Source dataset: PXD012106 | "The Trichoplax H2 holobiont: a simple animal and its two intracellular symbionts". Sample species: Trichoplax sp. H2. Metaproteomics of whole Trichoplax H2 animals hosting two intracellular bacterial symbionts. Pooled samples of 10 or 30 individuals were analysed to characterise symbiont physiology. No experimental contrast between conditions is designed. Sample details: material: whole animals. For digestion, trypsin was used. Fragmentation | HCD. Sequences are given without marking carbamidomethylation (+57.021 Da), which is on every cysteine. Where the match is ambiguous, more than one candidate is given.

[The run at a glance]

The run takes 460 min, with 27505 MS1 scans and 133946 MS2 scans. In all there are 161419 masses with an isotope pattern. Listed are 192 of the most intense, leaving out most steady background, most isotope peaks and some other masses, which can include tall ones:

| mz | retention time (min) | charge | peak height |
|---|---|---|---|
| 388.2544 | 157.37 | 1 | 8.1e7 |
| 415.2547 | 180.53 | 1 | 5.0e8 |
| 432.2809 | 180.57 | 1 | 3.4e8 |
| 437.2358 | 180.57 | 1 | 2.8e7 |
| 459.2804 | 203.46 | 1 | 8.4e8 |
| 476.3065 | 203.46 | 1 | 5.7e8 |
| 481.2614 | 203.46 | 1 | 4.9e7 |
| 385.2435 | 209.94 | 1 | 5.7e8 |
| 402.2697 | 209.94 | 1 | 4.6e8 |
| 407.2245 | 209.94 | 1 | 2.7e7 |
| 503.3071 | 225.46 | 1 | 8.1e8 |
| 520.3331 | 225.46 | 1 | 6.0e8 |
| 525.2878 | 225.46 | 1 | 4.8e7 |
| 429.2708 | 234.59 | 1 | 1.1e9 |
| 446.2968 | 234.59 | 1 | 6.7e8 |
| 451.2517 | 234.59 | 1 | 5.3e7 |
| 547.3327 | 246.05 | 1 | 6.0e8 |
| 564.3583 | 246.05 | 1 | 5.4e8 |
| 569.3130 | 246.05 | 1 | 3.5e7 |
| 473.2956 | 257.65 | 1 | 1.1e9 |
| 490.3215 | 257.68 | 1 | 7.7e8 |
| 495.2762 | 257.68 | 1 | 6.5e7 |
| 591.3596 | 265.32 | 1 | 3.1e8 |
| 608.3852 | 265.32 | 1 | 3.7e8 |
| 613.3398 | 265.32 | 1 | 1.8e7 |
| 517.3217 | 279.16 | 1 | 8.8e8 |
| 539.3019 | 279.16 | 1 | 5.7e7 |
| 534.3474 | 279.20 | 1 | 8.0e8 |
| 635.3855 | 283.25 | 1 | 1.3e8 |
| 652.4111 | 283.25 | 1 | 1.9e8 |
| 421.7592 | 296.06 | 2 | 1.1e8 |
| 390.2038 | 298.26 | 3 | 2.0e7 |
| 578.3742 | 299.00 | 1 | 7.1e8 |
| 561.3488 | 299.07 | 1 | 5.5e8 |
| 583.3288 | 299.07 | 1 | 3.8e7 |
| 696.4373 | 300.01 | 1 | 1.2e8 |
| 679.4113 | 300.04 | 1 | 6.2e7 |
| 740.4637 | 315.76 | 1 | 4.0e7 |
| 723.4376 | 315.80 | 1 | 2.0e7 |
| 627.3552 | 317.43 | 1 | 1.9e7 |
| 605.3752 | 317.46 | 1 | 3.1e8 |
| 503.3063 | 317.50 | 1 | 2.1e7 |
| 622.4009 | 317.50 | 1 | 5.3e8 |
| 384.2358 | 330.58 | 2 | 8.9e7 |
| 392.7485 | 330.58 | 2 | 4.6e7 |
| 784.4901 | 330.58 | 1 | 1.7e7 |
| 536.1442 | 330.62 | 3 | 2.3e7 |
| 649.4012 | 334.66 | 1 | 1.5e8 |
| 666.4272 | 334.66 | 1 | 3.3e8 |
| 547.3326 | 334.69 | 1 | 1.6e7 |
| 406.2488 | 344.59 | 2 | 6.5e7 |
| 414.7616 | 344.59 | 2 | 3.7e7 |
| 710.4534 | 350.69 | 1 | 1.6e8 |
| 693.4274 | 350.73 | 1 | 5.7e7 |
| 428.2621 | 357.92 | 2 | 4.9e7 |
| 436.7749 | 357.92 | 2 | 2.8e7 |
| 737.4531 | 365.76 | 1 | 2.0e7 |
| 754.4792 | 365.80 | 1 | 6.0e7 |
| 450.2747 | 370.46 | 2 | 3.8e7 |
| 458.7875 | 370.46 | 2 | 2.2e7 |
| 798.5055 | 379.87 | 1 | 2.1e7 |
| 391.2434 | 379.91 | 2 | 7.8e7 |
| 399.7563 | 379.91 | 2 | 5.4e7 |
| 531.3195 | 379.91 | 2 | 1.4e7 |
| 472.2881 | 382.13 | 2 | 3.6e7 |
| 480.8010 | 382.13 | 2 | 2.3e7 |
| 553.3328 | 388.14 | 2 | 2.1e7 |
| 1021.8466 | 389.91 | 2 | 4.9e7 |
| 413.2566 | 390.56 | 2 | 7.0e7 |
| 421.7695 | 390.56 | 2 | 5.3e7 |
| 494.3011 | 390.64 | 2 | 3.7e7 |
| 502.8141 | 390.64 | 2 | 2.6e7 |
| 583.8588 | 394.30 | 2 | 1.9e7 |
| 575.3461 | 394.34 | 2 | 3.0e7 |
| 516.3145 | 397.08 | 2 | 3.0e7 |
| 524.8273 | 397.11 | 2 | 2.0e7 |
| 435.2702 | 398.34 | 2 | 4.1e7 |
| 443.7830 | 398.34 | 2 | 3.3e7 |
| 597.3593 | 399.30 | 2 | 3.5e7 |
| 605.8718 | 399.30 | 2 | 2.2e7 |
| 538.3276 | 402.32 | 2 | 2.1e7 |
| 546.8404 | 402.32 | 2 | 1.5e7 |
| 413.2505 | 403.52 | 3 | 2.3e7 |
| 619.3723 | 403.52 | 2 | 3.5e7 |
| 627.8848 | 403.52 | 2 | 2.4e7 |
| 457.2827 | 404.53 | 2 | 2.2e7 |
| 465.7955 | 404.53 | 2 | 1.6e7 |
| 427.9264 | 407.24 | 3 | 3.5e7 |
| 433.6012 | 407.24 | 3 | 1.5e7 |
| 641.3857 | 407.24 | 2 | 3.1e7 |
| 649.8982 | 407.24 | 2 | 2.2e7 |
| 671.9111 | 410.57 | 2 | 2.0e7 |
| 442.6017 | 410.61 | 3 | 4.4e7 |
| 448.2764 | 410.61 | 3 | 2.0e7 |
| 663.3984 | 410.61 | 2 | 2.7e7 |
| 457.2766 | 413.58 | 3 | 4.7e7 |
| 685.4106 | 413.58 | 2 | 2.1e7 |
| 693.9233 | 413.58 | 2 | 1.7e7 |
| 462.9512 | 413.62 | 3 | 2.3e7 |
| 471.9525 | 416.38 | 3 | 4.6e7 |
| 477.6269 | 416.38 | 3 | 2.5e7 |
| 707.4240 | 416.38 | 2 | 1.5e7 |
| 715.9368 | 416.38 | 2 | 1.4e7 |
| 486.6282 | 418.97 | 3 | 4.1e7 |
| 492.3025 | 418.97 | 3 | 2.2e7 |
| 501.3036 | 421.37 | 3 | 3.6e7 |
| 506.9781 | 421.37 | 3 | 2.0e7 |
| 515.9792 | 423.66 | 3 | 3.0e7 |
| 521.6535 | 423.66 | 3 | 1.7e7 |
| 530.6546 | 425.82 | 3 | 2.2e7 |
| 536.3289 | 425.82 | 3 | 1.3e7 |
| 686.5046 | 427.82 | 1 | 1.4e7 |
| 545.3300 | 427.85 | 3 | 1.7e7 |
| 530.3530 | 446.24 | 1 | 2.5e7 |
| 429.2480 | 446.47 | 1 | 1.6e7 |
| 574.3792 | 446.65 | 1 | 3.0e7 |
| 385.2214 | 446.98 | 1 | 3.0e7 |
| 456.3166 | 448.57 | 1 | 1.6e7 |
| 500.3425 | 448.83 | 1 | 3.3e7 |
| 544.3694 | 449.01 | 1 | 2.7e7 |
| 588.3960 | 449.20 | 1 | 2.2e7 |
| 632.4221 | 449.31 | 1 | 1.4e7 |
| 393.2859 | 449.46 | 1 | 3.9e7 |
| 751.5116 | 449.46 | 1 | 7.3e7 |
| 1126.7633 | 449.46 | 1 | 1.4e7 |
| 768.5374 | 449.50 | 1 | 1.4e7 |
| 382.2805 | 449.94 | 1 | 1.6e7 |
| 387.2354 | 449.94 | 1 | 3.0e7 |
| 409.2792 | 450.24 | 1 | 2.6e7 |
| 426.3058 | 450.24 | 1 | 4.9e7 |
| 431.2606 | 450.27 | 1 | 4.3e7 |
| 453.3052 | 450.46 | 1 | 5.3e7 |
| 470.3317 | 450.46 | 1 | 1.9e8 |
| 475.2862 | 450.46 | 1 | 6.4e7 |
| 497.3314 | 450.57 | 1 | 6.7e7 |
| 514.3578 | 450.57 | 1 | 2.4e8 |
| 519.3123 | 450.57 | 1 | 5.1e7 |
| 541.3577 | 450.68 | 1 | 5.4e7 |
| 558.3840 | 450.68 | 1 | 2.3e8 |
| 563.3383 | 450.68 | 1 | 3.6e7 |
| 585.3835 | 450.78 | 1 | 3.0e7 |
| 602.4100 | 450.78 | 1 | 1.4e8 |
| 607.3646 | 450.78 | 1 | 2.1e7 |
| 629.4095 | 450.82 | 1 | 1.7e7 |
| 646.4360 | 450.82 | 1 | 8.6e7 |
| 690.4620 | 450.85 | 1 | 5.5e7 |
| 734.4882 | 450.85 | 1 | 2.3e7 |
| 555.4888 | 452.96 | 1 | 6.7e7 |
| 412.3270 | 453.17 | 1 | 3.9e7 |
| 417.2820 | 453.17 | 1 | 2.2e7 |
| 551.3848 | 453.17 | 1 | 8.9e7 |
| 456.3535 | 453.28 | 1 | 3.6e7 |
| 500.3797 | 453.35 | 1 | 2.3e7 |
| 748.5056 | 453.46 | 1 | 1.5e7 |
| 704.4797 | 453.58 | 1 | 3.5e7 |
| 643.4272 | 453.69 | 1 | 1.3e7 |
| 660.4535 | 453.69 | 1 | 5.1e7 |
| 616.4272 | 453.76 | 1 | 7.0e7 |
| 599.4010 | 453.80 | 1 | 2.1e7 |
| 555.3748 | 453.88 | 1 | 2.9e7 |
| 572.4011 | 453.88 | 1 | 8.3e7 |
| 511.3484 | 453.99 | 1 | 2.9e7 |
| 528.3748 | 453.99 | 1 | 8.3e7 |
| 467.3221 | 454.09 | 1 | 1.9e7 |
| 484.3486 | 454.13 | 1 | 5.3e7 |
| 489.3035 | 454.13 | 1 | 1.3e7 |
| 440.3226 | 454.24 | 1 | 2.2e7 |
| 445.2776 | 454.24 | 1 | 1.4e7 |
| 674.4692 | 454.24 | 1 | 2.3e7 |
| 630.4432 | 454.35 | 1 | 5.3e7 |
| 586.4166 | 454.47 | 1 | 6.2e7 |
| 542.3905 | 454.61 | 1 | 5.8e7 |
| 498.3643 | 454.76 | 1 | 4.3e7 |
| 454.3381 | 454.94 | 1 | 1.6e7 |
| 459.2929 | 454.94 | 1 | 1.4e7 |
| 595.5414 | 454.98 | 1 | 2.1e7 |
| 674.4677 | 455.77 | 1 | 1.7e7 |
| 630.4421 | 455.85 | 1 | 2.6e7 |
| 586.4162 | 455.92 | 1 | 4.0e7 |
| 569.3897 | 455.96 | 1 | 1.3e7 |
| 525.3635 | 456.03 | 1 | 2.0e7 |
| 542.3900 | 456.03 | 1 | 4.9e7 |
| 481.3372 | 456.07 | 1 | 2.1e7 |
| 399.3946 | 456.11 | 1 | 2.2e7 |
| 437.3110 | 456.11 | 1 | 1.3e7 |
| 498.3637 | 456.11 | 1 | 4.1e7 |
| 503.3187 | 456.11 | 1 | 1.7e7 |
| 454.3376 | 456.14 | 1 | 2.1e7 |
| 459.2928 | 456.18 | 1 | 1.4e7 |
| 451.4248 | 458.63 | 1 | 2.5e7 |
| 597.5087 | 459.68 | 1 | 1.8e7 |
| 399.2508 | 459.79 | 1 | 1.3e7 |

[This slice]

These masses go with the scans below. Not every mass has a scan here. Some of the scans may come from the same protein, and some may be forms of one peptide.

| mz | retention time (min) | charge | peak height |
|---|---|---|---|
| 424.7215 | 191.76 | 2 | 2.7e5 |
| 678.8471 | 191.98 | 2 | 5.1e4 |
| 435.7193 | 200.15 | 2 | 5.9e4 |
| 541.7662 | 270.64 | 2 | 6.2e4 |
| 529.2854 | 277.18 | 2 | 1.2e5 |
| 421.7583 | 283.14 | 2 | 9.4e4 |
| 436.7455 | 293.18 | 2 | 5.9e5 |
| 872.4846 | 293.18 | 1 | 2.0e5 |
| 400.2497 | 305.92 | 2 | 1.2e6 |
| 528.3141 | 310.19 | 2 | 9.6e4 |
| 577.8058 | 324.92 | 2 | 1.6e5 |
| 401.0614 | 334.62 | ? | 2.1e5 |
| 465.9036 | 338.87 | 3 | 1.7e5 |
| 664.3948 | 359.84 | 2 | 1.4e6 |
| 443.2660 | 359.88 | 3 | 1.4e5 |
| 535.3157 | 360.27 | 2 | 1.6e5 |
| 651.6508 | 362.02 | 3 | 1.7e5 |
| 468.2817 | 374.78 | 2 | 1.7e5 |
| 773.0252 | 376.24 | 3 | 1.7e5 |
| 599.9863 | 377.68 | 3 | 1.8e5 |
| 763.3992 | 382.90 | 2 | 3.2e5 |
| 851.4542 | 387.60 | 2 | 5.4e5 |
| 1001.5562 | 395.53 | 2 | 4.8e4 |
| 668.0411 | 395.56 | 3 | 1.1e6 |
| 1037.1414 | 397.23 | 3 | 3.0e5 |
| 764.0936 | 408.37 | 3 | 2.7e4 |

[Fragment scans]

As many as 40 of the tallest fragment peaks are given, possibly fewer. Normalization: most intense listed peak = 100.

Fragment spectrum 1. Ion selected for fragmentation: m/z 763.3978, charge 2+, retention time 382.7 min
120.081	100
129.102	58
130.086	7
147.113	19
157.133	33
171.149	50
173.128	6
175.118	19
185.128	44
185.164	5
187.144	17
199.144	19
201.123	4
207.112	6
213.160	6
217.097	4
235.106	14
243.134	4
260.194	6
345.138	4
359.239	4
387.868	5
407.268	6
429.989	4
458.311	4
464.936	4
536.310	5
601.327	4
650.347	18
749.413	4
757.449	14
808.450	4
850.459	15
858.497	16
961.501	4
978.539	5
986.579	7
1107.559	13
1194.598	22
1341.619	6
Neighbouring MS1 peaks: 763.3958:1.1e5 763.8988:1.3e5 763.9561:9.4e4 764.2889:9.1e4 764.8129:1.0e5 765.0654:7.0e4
Possible peptides:
1. LAFSEQTVNEFLK (high, 99%)
Protein: protein disulfide-isomerase (TRIADDRAFT_50999, B3SA60, Trichoplax adhaerens)
Explained peaks: 147.113: y1, 260.194: y2, 407.268: y3, 536.310: y4, 650.347: y5, 749.413: y6, 850.459: y7, 978.539: y8, 1107.559: y9, 1194.598: y10, 185.128: b2, 129.102: y1-H2O, 130.086: y1-NH3, 961.501: y8-NH3, 157.133: a2, 173.128: int TV-CO, 201.123: int TV, 207.112: int FS-CO, 217.097: int FS-H2O, 235.106: int FS, 345.138: int SEQ, 120.081: imm. F

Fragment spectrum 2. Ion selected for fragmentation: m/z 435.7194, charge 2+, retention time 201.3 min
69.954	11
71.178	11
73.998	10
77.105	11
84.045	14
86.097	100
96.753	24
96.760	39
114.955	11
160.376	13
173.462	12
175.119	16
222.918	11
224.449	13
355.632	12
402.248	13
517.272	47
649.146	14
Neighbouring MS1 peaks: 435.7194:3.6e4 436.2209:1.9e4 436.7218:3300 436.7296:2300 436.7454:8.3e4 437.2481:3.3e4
Possible peptides:
1. [Gln->pyro-Glu]-QELDNLR (fairly high, 95%)
Protein: phosphoenolpyruvate carboxykinase (GTP) (TRIADDRAFT_49773, B3RIR2, Trichoplax adhaerens)
Explained peaks: 175.119: y1, 402.248: y3, 517.272: y4, 84.045: a1, 86.097: imm. L/I

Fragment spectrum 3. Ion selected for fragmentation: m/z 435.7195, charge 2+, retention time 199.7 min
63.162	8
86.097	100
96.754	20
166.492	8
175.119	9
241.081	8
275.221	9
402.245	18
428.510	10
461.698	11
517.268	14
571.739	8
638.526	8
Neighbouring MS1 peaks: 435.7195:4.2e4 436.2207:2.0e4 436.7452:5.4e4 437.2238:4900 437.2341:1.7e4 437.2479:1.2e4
The same precursor as scan 2, but 2 min earlier. Recurring here: scan 2's y1, y3 and y4.
Possible peptides:
1. [Gln->pyro-Glu]-QELDNLR (high, 99%)
Protein: phosphoenolpyruvate carboxykinase (GTP) (TRIADDRAFT_49773, B3RIR2, Trichoplax adhaerens)
Explained peaks: 175.119: y1, 402.245: y3, 517.268: y4, 241.081: b2, 86.097: imm. L/I

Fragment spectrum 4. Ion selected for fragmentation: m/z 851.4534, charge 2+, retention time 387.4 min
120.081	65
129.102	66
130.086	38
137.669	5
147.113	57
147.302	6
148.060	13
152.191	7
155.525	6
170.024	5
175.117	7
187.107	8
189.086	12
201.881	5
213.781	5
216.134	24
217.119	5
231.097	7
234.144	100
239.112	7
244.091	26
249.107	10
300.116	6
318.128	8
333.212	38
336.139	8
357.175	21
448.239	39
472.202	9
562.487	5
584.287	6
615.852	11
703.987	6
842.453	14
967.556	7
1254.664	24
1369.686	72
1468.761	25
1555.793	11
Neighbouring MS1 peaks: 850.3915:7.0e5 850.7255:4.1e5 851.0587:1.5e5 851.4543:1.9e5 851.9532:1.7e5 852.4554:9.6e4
Possible peptides:
1. [Acetyl]-SGGLDILRLTADDVSK (high, 99%)
Protein: Small ribosomal subunit protein uS2 (TRIADDRAFT_49917, B3RPX6, Trichoplax adhaerens)
Explained peaks: 147.113: y1, 234.144: y2, 333.212: y3, 448.239: y4, 615.852: y11(2+), 244.091: b3, 357.175: b4, 472.202: b5, 967.556: b9, 1254.664: b12, 1369.686: b13, 1468.761: b14, 1555.793: b15, 129.102: y1-H2O, 130.086: y1-NH3, 216.134: y2-H2O, 217.119: y2-NH3, 842.453: parent-H2O(2+), 187.107: int VS

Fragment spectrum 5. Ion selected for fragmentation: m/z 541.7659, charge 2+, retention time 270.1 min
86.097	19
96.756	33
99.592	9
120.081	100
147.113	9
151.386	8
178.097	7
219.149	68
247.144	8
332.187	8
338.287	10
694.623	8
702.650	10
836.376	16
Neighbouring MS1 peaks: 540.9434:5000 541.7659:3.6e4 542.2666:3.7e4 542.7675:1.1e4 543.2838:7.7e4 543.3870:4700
Possible peptides:
1. VFFENGQNK (very low, 25%)
Protein: Uncharacterized protein (TRIADDRAFT_54964, B3RTH1, Trichoplax adhaerens), if the peptide is right
Explained peaks: 147.113: y1, 836.376: y7, 247.144: b2, 219.149: a2, 120.081: imm. F

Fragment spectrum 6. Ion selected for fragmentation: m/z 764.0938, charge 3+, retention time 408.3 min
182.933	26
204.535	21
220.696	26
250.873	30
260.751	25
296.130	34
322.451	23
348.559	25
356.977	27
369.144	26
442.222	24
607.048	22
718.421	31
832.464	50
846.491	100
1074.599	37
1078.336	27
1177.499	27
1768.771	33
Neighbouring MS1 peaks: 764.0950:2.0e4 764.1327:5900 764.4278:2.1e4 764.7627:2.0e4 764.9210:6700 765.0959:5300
Possible peptides:
1. TGHPLIVNLEEQLSDGLTLIK (fairly high, 90%)
Protein: Calponin-homology (CH) domain-containing protein (TRIADDRAFT_58054, B3S2K1, Trichoplax adhaerens)
Explained peaks: 846.491: y8, 296.130: b3, 718.421: b7, 832.464: b8, 1074.599: b10

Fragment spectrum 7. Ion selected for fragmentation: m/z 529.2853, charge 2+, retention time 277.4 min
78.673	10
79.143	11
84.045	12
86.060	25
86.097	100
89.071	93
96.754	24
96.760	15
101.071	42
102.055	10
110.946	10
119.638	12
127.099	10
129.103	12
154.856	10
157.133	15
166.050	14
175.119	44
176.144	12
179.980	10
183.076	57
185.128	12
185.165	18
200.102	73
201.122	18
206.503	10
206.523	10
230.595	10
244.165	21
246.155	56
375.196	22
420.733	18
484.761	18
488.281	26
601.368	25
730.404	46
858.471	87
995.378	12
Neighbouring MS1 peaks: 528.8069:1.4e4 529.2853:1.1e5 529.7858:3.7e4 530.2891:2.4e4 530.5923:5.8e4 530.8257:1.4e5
Possible peptides:
1. AQQELLEAR (high, 99%)
Protein: Calponin-homology (CH) domain-containing protein (TRIADDRAFT_58054, B3S2K1, Trichoplax adhaerens)
Explained peaks: 175.119: y1, 246.155: y2, 375.196: y3, 488.281: y4, 601.368: y5, 730.404: y6, 858.471: y7, 200.102: b2, 420.733: y7-H2O(2+), 484.761: y8-H2O(2+), 183.076: b2-NH3, 84.045: imm. E-H2O, 86.097: imm. L/I, 101.071: imm. Q, 102.055: imm. E

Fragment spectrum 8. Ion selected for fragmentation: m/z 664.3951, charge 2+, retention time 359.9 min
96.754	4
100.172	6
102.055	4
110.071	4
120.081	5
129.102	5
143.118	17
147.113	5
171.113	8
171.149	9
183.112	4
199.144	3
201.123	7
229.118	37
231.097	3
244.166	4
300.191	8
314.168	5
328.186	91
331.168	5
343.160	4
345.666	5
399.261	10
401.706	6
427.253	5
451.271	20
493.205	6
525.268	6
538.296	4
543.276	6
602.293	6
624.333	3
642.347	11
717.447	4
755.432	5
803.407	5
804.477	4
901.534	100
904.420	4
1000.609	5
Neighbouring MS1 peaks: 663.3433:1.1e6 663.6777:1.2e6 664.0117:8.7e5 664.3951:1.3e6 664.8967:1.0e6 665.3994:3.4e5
Possible peptides:
1. IDVVPSASSLVIK (high, 99%)
Protein: Large ribosomal subunit protein uL11 (TRIADDRAFT_63074, B3RKQ0, Trichoplax adhaerens)
Explained peaks: 147.113: y1, 717.447: y7, 804.477: y8, 901.534: y9, 451.271: y9(2+), 1000.609: y10, 229.118: b2, 328.186: b3, 427.253: b4, 129.102: y1-H2O, 201.123: a2, 300.191: a3, 399.261: a4, 171.149: int VV-CO, 199.144: int VV, 314.168: int DVV, 343.160: int PSAS, 543.276: int PSASSL

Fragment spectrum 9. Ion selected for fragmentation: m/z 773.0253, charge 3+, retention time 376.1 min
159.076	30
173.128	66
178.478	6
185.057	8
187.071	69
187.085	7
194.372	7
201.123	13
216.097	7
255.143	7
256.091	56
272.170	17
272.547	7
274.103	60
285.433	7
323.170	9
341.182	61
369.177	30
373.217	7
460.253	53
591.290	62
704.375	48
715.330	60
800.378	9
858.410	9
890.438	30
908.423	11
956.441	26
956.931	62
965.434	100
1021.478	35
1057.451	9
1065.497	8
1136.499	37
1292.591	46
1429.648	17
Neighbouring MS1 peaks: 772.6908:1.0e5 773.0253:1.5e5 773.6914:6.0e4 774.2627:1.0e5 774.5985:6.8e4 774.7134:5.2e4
Possible peptides:
1. ADSINTDGLHGVDMGELMSTPR with an M+1 precursor (high, 99%)
Protein: phosphoenolpyruvate carboxykinase (GTP) (TRIADDRAFT_49773, B3RIR2, Trichoplax adhaerens)
Explained peaks: 272.170: y2, 373.217: y3, 460.253: y4, 591.290: y5, 704.375: y6, 890.438: y8, 1021.478: y9, 1136.499: y10, 1292.591: y12, 1429.648: y13, 715.330: y13(2+), 800.378: y15(2+), 908.423: y17(2+), 965.434: y18(2+), 1065.497: y20(2+), 187.071: b2, 274.103: b3, 255.143: y2-NH3, 956.441: y18-H2O(2+), 956.931: y18-NH3(2+), 256.091: b3-H2O, 369.177: b4-H2O, 159.076: a2, 173.128: int SI-CO, 201.123: int SI, 216.097: int NT

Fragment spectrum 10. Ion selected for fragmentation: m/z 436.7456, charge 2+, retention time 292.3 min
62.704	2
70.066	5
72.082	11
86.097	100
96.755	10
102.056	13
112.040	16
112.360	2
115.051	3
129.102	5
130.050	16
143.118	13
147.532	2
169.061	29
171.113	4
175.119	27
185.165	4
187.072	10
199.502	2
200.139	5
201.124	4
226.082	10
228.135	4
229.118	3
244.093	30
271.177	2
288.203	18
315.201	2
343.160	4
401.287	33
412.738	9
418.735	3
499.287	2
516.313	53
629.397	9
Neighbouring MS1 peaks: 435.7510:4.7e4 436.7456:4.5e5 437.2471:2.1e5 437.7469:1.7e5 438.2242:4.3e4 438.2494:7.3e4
Possible peptides:
1. [Acetyl]-SGGLDILR (high, 99%)
Protein: Small ribosomal subunit protein uS2 (TRIADDRAFT_49917, B3RPX6, Trichoplax adhaerens)
Explained peaks: 175.119: y1, 288.203: y2, 401.287: y3, 516.313: y4, 629.397: y5, 315.201: y5(2+), 130.050: b1, 187.072: b2, 244.093: b3, 271.177: y2-NH3, 499.287: y4-NH3, 169.061: b2-H2O, 226.082: b3-H2O, 102.056: a1, 115.051: int GG, 143.118: int GL-CO, 171.113: int GL, 201.124: int LD-CO, 228.135: int GGL, 229.118: int LD, 343.160: int GGLD, 86.097: imm. L/I

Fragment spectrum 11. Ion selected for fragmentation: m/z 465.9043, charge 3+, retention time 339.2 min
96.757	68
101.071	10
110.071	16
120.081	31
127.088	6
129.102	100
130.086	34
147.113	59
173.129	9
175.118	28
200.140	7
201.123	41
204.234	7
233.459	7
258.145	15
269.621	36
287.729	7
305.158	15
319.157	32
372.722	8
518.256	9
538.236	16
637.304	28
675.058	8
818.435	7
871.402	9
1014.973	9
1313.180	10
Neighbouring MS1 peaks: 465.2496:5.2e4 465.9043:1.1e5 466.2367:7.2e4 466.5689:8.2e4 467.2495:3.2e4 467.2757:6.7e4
Possible peptides:
1. HRDEVLQNEQK (fairly high, 90%)
Protein: Calponin-homology (CH) domain-containing protein (TRIADDRAFT_58054, B3S2K1, Trichoplax adhaerens)
Explained peaks: 147.113: y1, 518.256: y4, 538.236: b4, 269.621: b4(2+), 637.304: b5, 319.157: b5(2+), 129.102: y1-H2O, 130.086: y1-NH3, 258.145: y2-NH3, 101.071: imm. Q, 110.071: imm. H

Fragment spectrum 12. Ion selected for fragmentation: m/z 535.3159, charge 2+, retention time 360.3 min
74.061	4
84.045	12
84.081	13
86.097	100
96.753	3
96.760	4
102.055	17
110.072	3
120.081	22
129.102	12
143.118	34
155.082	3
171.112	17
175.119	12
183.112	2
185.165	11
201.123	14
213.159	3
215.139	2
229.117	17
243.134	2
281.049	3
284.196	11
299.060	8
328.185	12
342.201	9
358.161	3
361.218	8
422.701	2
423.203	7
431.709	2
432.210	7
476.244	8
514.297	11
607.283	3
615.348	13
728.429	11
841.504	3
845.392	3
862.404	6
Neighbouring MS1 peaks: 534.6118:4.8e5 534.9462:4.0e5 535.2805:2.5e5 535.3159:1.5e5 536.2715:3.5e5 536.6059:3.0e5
Possible peptides:
1. LDILTPIER (high, 99%)
Protein: Calponin-homology (CH) domain-containing protein (TRIADDRAFT_58054, B3S2K1, Trichoplax adhaerens)
Explained peaks: 175.119: y1, 514.297: y4, 615.348: y5, 728.429: y6, 841.504: y7, 229.117: b2, 342.201: b3, 201.123: a2, 215.139: int LT, 243.134: int IE, 74.061: imm. T, 84.045: imm. E-H2O, 86.097: imm. L/I, 102.055: imm. E
Apparently also in the isolation window: AVLVDLEPGTMDSVR/3 at m/z 534.61, with 171.112: b2, 284.196: b3, 361.218: y3, 476.244: y4, 607.283: y5, 862.404: y8

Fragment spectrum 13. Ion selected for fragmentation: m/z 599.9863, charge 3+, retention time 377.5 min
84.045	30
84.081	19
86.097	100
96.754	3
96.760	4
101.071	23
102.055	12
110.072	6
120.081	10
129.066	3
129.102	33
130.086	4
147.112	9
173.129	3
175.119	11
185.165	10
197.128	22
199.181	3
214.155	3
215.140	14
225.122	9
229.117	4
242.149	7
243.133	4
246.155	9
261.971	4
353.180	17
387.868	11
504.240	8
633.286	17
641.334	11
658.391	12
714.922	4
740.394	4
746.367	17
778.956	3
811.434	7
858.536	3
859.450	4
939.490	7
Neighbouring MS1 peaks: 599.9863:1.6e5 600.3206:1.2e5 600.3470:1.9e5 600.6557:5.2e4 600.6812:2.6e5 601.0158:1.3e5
Possible peptides:
1. IRQQDVAQLIEEEAR (high, 98%)
Protein: Calponin-homology (CH) domain-containing protein (TRIADDRAFT_58054, B3S2K1, Trichoplax adhaerens)
Explained peaks: 175.119: y1, 246.155: y2, 504.240: y4, 633.286: y5, 746.367: y6, 859.450: y7, 641.334: b5, 811.434: b7, 939.490: b8, 214.155: int QL-CO, 215.140: int IE-CO, 225.122: int IE-H2O, 242.149: int QL, 243.133: int IE, 84.045: imm. E-H2O, 86.097: imm. L/I, 101.071: imm. Q, 102.055: imm. E

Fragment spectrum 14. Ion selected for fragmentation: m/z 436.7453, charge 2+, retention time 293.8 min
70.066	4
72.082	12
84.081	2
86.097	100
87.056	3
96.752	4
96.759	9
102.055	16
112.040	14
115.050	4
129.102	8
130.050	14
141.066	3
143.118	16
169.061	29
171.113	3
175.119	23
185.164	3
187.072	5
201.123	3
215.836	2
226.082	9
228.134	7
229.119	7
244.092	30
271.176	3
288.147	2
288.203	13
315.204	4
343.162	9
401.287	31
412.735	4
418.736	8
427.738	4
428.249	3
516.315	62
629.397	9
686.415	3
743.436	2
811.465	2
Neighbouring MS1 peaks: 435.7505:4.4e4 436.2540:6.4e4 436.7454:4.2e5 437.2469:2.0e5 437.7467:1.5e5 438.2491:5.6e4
The same precursor as scan 10, but 2 min later. Shared peaks include that scan's b2, b3, y1, y2, y3, y4, y5 and y5(2+).
Possible peptides:
1. [Acetyl]-SGGLDILR (high, 99%)
Protein: Small ribosomal subunit protein uS2 (TRIADDRAFT_49917, B3RPX6, Trichoplax adhaerens)
Explained peaks: 175.119: y1, 288.203: y2, 401.287: y3, 516.315: y4, 629.397: y5, 315.204: y5(2+), 686.415: y6, 743.436: y7, 130.050: b1, 187.072: b2, 244.092: b3, 271.176: y2-NH3, 169.061: b2-H2O, 226.082: b3-H2O, 102.055: a1, 427.738: parent-H2O(2+), 87.056: int GG-CO, 115.050: int GG, 143.118: int GL-CO, 171.113: int GL, 201.123: int LD-CO, 228.134: int GGL, 229.119: int LD, 343.162: int GGLD, 86.097: imm. L/I

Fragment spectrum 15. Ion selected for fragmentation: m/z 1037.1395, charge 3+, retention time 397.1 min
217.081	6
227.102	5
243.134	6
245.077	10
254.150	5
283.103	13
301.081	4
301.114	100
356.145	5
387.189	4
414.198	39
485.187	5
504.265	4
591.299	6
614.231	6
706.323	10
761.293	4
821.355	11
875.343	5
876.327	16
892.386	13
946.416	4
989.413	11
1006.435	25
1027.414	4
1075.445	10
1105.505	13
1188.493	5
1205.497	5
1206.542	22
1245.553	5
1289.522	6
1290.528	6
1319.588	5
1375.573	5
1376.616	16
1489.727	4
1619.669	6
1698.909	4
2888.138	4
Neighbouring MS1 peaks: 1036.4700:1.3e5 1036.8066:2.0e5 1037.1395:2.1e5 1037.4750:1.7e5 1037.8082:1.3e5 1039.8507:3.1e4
Possible peptides:
1. DGQLPEEEEFDLSELGITVNADDSKDEL with an M+2 precursor (fairly high, 90%)
Protein: protein disulfide-isomerase (TRIADDRAFT_50999, B3SA60, Trichoplax adhaerens)
Explained peaks: 504.265: y4, 591.299: y5, 706.323: y6, 821.355: y7, 892.386: y8, 1006.435: y9, 1105.505: y10, 1206.542: y11, 1489.727: y14, 301.114: b3, 414.198: b4, 1027.414: b9, 1289.522: b11, 243.134: y2-H2O, 989.413: y9-NH3, 283.103: b3-H2O, 217.081: int SE, 227.102: int PE, 245.077: int DE, 356.145: int PEE, 387.189: int SELG, 485.187: int PEEE, 614.231: int PEEEE, 761.293: int PEEEEF, 1290.528: b11 iso1

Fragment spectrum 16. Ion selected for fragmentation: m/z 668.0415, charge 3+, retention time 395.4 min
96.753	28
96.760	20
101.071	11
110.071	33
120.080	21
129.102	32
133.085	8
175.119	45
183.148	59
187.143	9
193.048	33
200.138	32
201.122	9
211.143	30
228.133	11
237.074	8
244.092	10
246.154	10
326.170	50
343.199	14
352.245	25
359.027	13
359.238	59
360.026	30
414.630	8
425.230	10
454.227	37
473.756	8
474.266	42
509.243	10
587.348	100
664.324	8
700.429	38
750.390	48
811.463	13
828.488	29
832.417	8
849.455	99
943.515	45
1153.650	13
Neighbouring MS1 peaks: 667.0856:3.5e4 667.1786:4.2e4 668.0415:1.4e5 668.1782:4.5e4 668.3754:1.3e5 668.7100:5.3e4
Possible peptides:
1. NILHTGNVPLDQIIDIAR (high, 99%)
Protein: Large ribosomal subunit protein uL11 (TRIADDRAFT_63074, B3RKQ0, Trichoplax adhaerens)
Explained peaks: 175.119: y1, 246.154: y2, 359.238: y3, 474.266: y4, 587.348: y5, 700.429: y6, 828.488: y7, 943.515: y8, 1153.650: y10, 228.133: b2, 750.390: b7, 849.455: b8, 425.230: b8(2+), 473.756: b9(2+), 811.463: y7-NH3, 200.138: a2, 183.148: int PL-CO, 211.143: int PL, 244.092: int DQ, 326.170: int PLD, 454.227: int PLDQ, 101.071: imm. Q, 110.071: imm. H

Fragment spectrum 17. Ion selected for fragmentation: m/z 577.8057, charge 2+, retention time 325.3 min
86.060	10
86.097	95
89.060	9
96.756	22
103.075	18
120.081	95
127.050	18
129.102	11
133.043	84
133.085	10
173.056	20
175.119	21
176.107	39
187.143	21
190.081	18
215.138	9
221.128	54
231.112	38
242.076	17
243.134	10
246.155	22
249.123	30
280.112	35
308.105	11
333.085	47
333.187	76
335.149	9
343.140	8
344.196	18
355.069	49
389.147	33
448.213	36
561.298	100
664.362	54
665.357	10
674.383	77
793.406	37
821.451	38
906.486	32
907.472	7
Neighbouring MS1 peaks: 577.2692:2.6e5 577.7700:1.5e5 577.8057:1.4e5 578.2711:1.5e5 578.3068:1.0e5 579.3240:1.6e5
Possible peptides:
1. FTLESTTSLR (fairly high, 90%)
Protein: Amine oxidase domain-containing protein (TRIADDRAFT_22982, B3RSB6, Trichoplax adhaerens)
Explained peaks: 175.119: y1, 664.362: y6, 793.406: y7, 906.486: y8, 249.123: b2, 231.112: b2-H2O, 344.196: b3-H2O, 221.128: a2, 86.097: imm. L/I, 120.081: imm. F
Apparently also in the isolation window: GDCFILDTGR/2 at m/z 577.27, with 173.056: b2, 333.085: b3, 333.187: y3, 448.213: y4, 561.298: y5, 674.383: y6, 821.451: y7

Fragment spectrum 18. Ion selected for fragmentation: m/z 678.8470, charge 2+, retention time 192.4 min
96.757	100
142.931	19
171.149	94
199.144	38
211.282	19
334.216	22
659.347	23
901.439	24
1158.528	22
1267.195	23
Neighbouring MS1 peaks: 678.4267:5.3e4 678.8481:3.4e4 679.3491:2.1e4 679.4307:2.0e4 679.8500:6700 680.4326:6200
Possible peptides:
1. VVEQNQQDLQR (fairly high, 90%)
Protein: Calponin-homology (CH) domain-containing protein (TRIADDRAFT_58054, B3S2K1, Trichoplax adhaerens)
Explained peaks: 659.347: y5, 901.439: y7, 1158.528: y9, 199.144: b2, 171.149: a2

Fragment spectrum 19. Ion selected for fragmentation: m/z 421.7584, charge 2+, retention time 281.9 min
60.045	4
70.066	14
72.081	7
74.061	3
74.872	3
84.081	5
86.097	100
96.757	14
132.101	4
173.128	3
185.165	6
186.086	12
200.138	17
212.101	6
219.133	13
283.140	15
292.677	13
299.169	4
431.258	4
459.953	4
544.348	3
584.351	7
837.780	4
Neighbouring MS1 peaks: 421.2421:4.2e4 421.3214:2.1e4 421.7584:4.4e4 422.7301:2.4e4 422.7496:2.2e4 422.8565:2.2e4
Possible peptides:
1. ANIIGQVK (low, 45%)
Protein: Uncharacterized protein (TRIADDRAFT_54964, B3RTH1, Trichoplax adhaerens), if the peptide is right
Explained peaks: 431.258: y4, 544.348: y5, 186.086: b2, 299.169: b3, 72.081: imm. V, 84.081: imm. K-NH3, 86.097: imm. L/I

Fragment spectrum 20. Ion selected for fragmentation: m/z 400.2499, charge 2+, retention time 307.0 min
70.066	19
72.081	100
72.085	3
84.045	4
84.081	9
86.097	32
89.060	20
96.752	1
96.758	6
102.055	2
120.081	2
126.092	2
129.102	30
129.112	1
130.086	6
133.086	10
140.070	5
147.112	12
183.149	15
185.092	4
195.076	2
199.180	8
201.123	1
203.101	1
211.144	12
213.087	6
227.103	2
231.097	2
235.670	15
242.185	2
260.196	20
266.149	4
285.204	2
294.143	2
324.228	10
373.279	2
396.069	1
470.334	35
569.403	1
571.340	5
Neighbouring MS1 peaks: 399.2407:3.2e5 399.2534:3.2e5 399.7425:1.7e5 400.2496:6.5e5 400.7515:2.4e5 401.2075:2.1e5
Possible peptides:
1. ETVPILK (medium, 80%)
Protein: phosphoenolpyruvate carboxykinase (GTP) (TRIADDRAFT_49773, B3RIR2, Trichoplax adhaerens), if the peptide is right
Explained peaks: 147.112: y1, 260.196: y2, 373.279: y3, 470.334: y4, 235.670: y4(2+), 569.403: y5, 285.204: y5(2+), 231.097: b2, 129.102: y1-H2O, 130.086: y1-NH3, 242.185: y2-H2O, 213.087: b2-H2O, 102.055: a1, 203.101: a2, 183.149: int PI-CO, 201.123: int TV, 211.144: int PI, 324.228: int PIL, 70.066: imm. P, 72.081: imm. V, 84.045: imm. E-H2O, 84.081: imm. K-NH3, 86.097: imm. L/I

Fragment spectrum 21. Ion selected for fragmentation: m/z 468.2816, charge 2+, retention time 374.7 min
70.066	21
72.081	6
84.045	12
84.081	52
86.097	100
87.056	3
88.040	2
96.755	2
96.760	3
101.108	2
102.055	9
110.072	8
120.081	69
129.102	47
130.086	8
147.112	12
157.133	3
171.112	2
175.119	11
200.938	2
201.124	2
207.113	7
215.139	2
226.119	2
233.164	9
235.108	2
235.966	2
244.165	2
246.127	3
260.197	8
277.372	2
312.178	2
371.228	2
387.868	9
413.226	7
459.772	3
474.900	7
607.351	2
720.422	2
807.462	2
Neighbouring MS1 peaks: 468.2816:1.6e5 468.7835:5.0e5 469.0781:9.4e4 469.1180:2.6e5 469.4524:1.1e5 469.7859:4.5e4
Possible peptides:
1. KSLFAELK (high, 98%)
Protein: protein disulfide-isomerase (TRIADDRAFT_50999, B3SA60, Trichoplax adhaerens)
Explained peaks: 147.112: y1, 260.197: y2, 607.351: y5, 720.422: y6, 807.462: y7, 129.102: y1-H2O, 130.086: y1-NH3, 371.228: y3-H2O, 101.108: a1, 459.772: parent-NH3(2+), 201.124: int SL, 84.045: imm. E-H2O, 84.081: imm. K-NH3, 86.097: imm. L/I, 102.055: imm. E, 120.081: imm. F

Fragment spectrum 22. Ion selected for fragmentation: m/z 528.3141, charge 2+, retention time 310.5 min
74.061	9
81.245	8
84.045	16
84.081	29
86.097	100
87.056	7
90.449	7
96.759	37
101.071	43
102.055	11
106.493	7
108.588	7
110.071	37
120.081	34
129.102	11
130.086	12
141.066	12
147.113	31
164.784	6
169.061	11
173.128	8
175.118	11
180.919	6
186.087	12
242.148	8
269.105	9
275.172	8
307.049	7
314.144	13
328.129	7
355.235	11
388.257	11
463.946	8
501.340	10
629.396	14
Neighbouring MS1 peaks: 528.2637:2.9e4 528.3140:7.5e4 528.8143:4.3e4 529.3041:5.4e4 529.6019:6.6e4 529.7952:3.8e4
Possible peptides:
1. ANQLQLLQK (high, 99%)
Protein: Calponin-homology (CH) domain-containing protein (TRIADDRAFT_58054, B3S2K1, Trichoplax adhaerens)
Explained peaks: 147.113: y1, 275.172: y2, 388.257: y3, 501.340: y4, 629.396: y5, 186.087: b2, 314.144: b3, 129.102: y1-H2O, 130.086: y1-NH3, 169.061: b2-NH3, 355.235: int LQL, 84.045: imm. Q-NH3, 84.081: imm. K-NH3, 86.097: imm. L/I, 87.056: imm. N, 101.071: imm. Q

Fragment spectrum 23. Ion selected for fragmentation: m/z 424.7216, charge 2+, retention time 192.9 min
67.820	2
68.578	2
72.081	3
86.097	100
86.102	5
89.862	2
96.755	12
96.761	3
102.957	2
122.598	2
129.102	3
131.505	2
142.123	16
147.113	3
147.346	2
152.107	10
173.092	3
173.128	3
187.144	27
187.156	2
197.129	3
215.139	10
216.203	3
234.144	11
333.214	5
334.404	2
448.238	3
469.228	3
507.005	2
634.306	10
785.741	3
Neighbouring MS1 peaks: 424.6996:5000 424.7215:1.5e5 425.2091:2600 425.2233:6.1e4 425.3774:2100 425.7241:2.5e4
Compared with scan 4, this peptide measures about 853.46 Da lighter. Shared peaks include scan 4's y1, y2, y3 and y4.
Possible peptides:
1. LTADDVSK (high, 99%)
Protein: Small ribosomal subunit protein uS2 (TRIADDRAFT_49917, B3RPX6, Trichoplax adhaerens)
Explained peaks: 147.113: y1, 234.144: y2, 333.214: y3, 448.238: y4, 634.306: y6, 215.139: b2, 129.102: y1-H2O, 197.129: b2-H2O, 187.144: a2, 173.092: int TA, 72.081: imm. V, 86.097: imm. L/I

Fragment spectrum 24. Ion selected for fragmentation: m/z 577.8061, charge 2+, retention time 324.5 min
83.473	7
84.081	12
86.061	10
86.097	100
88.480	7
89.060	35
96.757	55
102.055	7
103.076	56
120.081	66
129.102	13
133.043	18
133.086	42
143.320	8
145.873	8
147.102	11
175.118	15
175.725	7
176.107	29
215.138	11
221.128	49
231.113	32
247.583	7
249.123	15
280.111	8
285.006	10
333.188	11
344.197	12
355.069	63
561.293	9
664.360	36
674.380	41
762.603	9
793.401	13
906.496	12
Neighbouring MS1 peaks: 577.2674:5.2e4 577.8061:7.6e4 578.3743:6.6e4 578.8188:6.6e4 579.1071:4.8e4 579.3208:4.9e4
Same precursor as scan 17. The peaks in common include that scan's b2, y1, y6 and y7.
Possible peptides:
1. FTLESTTSLR (fairly high, 90%)
Protein: Amine oxidase domain-containing protein (TRIADDRAFT_22982, B3RSB6, Trichoplax adhaerens)
Explained peaks: 175.118: y1, 664.360: y6, 793.401: y7, 249.123: b2, 231.113: b2-H2O, 344.197: b3-H2O, 221.128: a2, 215.138: int TL, 86.097: imm. L/I, 102.055: imm. E, 120.081: imm. F

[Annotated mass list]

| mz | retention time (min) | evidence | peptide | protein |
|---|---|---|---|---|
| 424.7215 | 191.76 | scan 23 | LTADDVSK | TRIADDRAFT_49917 |
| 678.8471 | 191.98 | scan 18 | VVEQNQQDLQR | Calponin-homology (CH) domain-containing protein (B3S2K1) |
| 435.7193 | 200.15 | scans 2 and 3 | [Gln->pyro-Glu]-QELDNLR | phosphoenolpyruvate carboxykinase (GTP) (B3RIR2) |
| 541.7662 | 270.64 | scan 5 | VFFENGQNK (only a guess) | Uncharacterized protein (B3RTH1), if the peptide is right |
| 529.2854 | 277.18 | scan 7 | AQQELLEAR | Calponin-homology (CH) domain-containing protein (B3S2K1) |
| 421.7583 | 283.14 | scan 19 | ANIIGQVK (only a guess) | Uncharacterized protein (B3RTH1), if the peptide is right |
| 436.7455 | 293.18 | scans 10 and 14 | [Acetyl]-SGGLDILR | TRIADDRAFT_49917 |
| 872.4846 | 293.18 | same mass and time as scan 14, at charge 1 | [Acetyl]-SGGLDILR | TRIADDRAFT_49917 |
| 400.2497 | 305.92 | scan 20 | ETVPILK (uncertain) | phosphoenolpyruvate carboxykinase (GTP) (B3RIR2), if the peptide is right |
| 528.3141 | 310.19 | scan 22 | ANQLQLLQK | Calponin-homology (CH) domain-containing protein (B3S2K1) |
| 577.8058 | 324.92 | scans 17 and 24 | FTLESTTSLR | Amine oxidase domain-containing protein (B3RSB6) |
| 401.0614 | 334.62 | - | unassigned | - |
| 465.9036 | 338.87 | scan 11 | HRDEVLQNEQK | Calponin-homology (CH) domain-containing protein (B3S2K1) |
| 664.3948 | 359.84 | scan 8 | IDVVPSASSLVIK | Large ribosomal subunit protein uL11 (B3RKQ0) |
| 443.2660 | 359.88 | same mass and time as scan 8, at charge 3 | IDVVPSASSLVIK | Large ribosomal subunit protein uL11 (B3RKQ0) |
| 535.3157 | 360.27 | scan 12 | LDILTPIER | Calponin-homology (CH) domain-containing protein (B3S2K1) |
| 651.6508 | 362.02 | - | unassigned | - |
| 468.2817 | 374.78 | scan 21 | KSLFAELK | protein disulfide-isomerase (B3SA60) |
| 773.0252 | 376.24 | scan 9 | ADSINTDGLHGVDMGELMSTPR with an M+1 precursor | phosphoenolpyruvate carboxykinase (GTP) (B3RIR2) |
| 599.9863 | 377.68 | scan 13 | IRQQDVAQLIEEEAR | Calponin-homology (CH) domain-containing protein (B3S2K1) |
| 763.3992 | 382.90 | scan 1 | LAFSEQTVNEFLK | protein disulfide-isomerase (B3SA60) |
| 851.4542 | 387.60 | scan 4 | [Acetyl]-SGGLDILRLTADDVSK | TRIADDRAFT_49917 |
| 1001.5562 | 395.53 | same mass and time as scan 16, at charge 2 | NILHTGNVPLDQIIDIAR | Large ribosomal subunit protein uL11 (B3RKQ0) |
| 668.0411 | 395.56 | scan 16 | NILHTGNVPLDQIIDIAR | Large ribosomal subunit protein uL11 (B3RKQ0) |
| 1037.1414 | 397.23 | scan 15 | DGQLPEEEEFDLSELGITVNADDSKDEL with an M+2 precursor | protein disulfide-isomerase (B3SA60) |
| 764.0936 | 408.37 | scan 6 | TGHPLIVNLEEQLSDGLTLIK | Calponin-homology (CH) domain-containing protein (B3S2K1) |

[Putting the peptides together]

- Scans 1, 15 and 21: 3 peptides of protein disulfide-isomerase (TRIADDRAFT_50999, B3SA60, Trichoplax adhaerens). These scans cover residues 357-377 and 407-434 of its 434 residues.
- Scans 2, 3 and 9: 2 peptides of phosphoenolpyruvate carboxykinase (GTP) (TRIADDRAFT_49773, B3RIR2, Trichoplax adhaerens). These scans cover residues 547-568 and 596-602 of its 606 residues. Scan 20 may belong here too.
- Scans 4, 10, 14 and 23: 3 peptides of Small ribosomal subunit protein uS2 (TRIADDRAFT_49917, B3RPX6, Trichoplax adhaerens). These scans cover residues 2-17 of its 286 residues.
- Scans 6, 7, 11, 12, 13, 18 and 22: 7 peptides of Calponin-homology (CH) domain-containing protein (TRIADDRAFT_58054, B3S2K1, Trichoplax adhaerens). These scans cover residues 79-99, 276-284, 331-345, 367-377, 502-512, 585-593 and 613-621 of its 1149 residues.
- Scans 8 and 16: 2 peptides of Large ribosomal subunit protein uL11 (TRIADDRAFT_63074, B3RKQ0, Trichoplax adhaerens). These scans cover residues 71-83 and 97-114 of its 165 residues.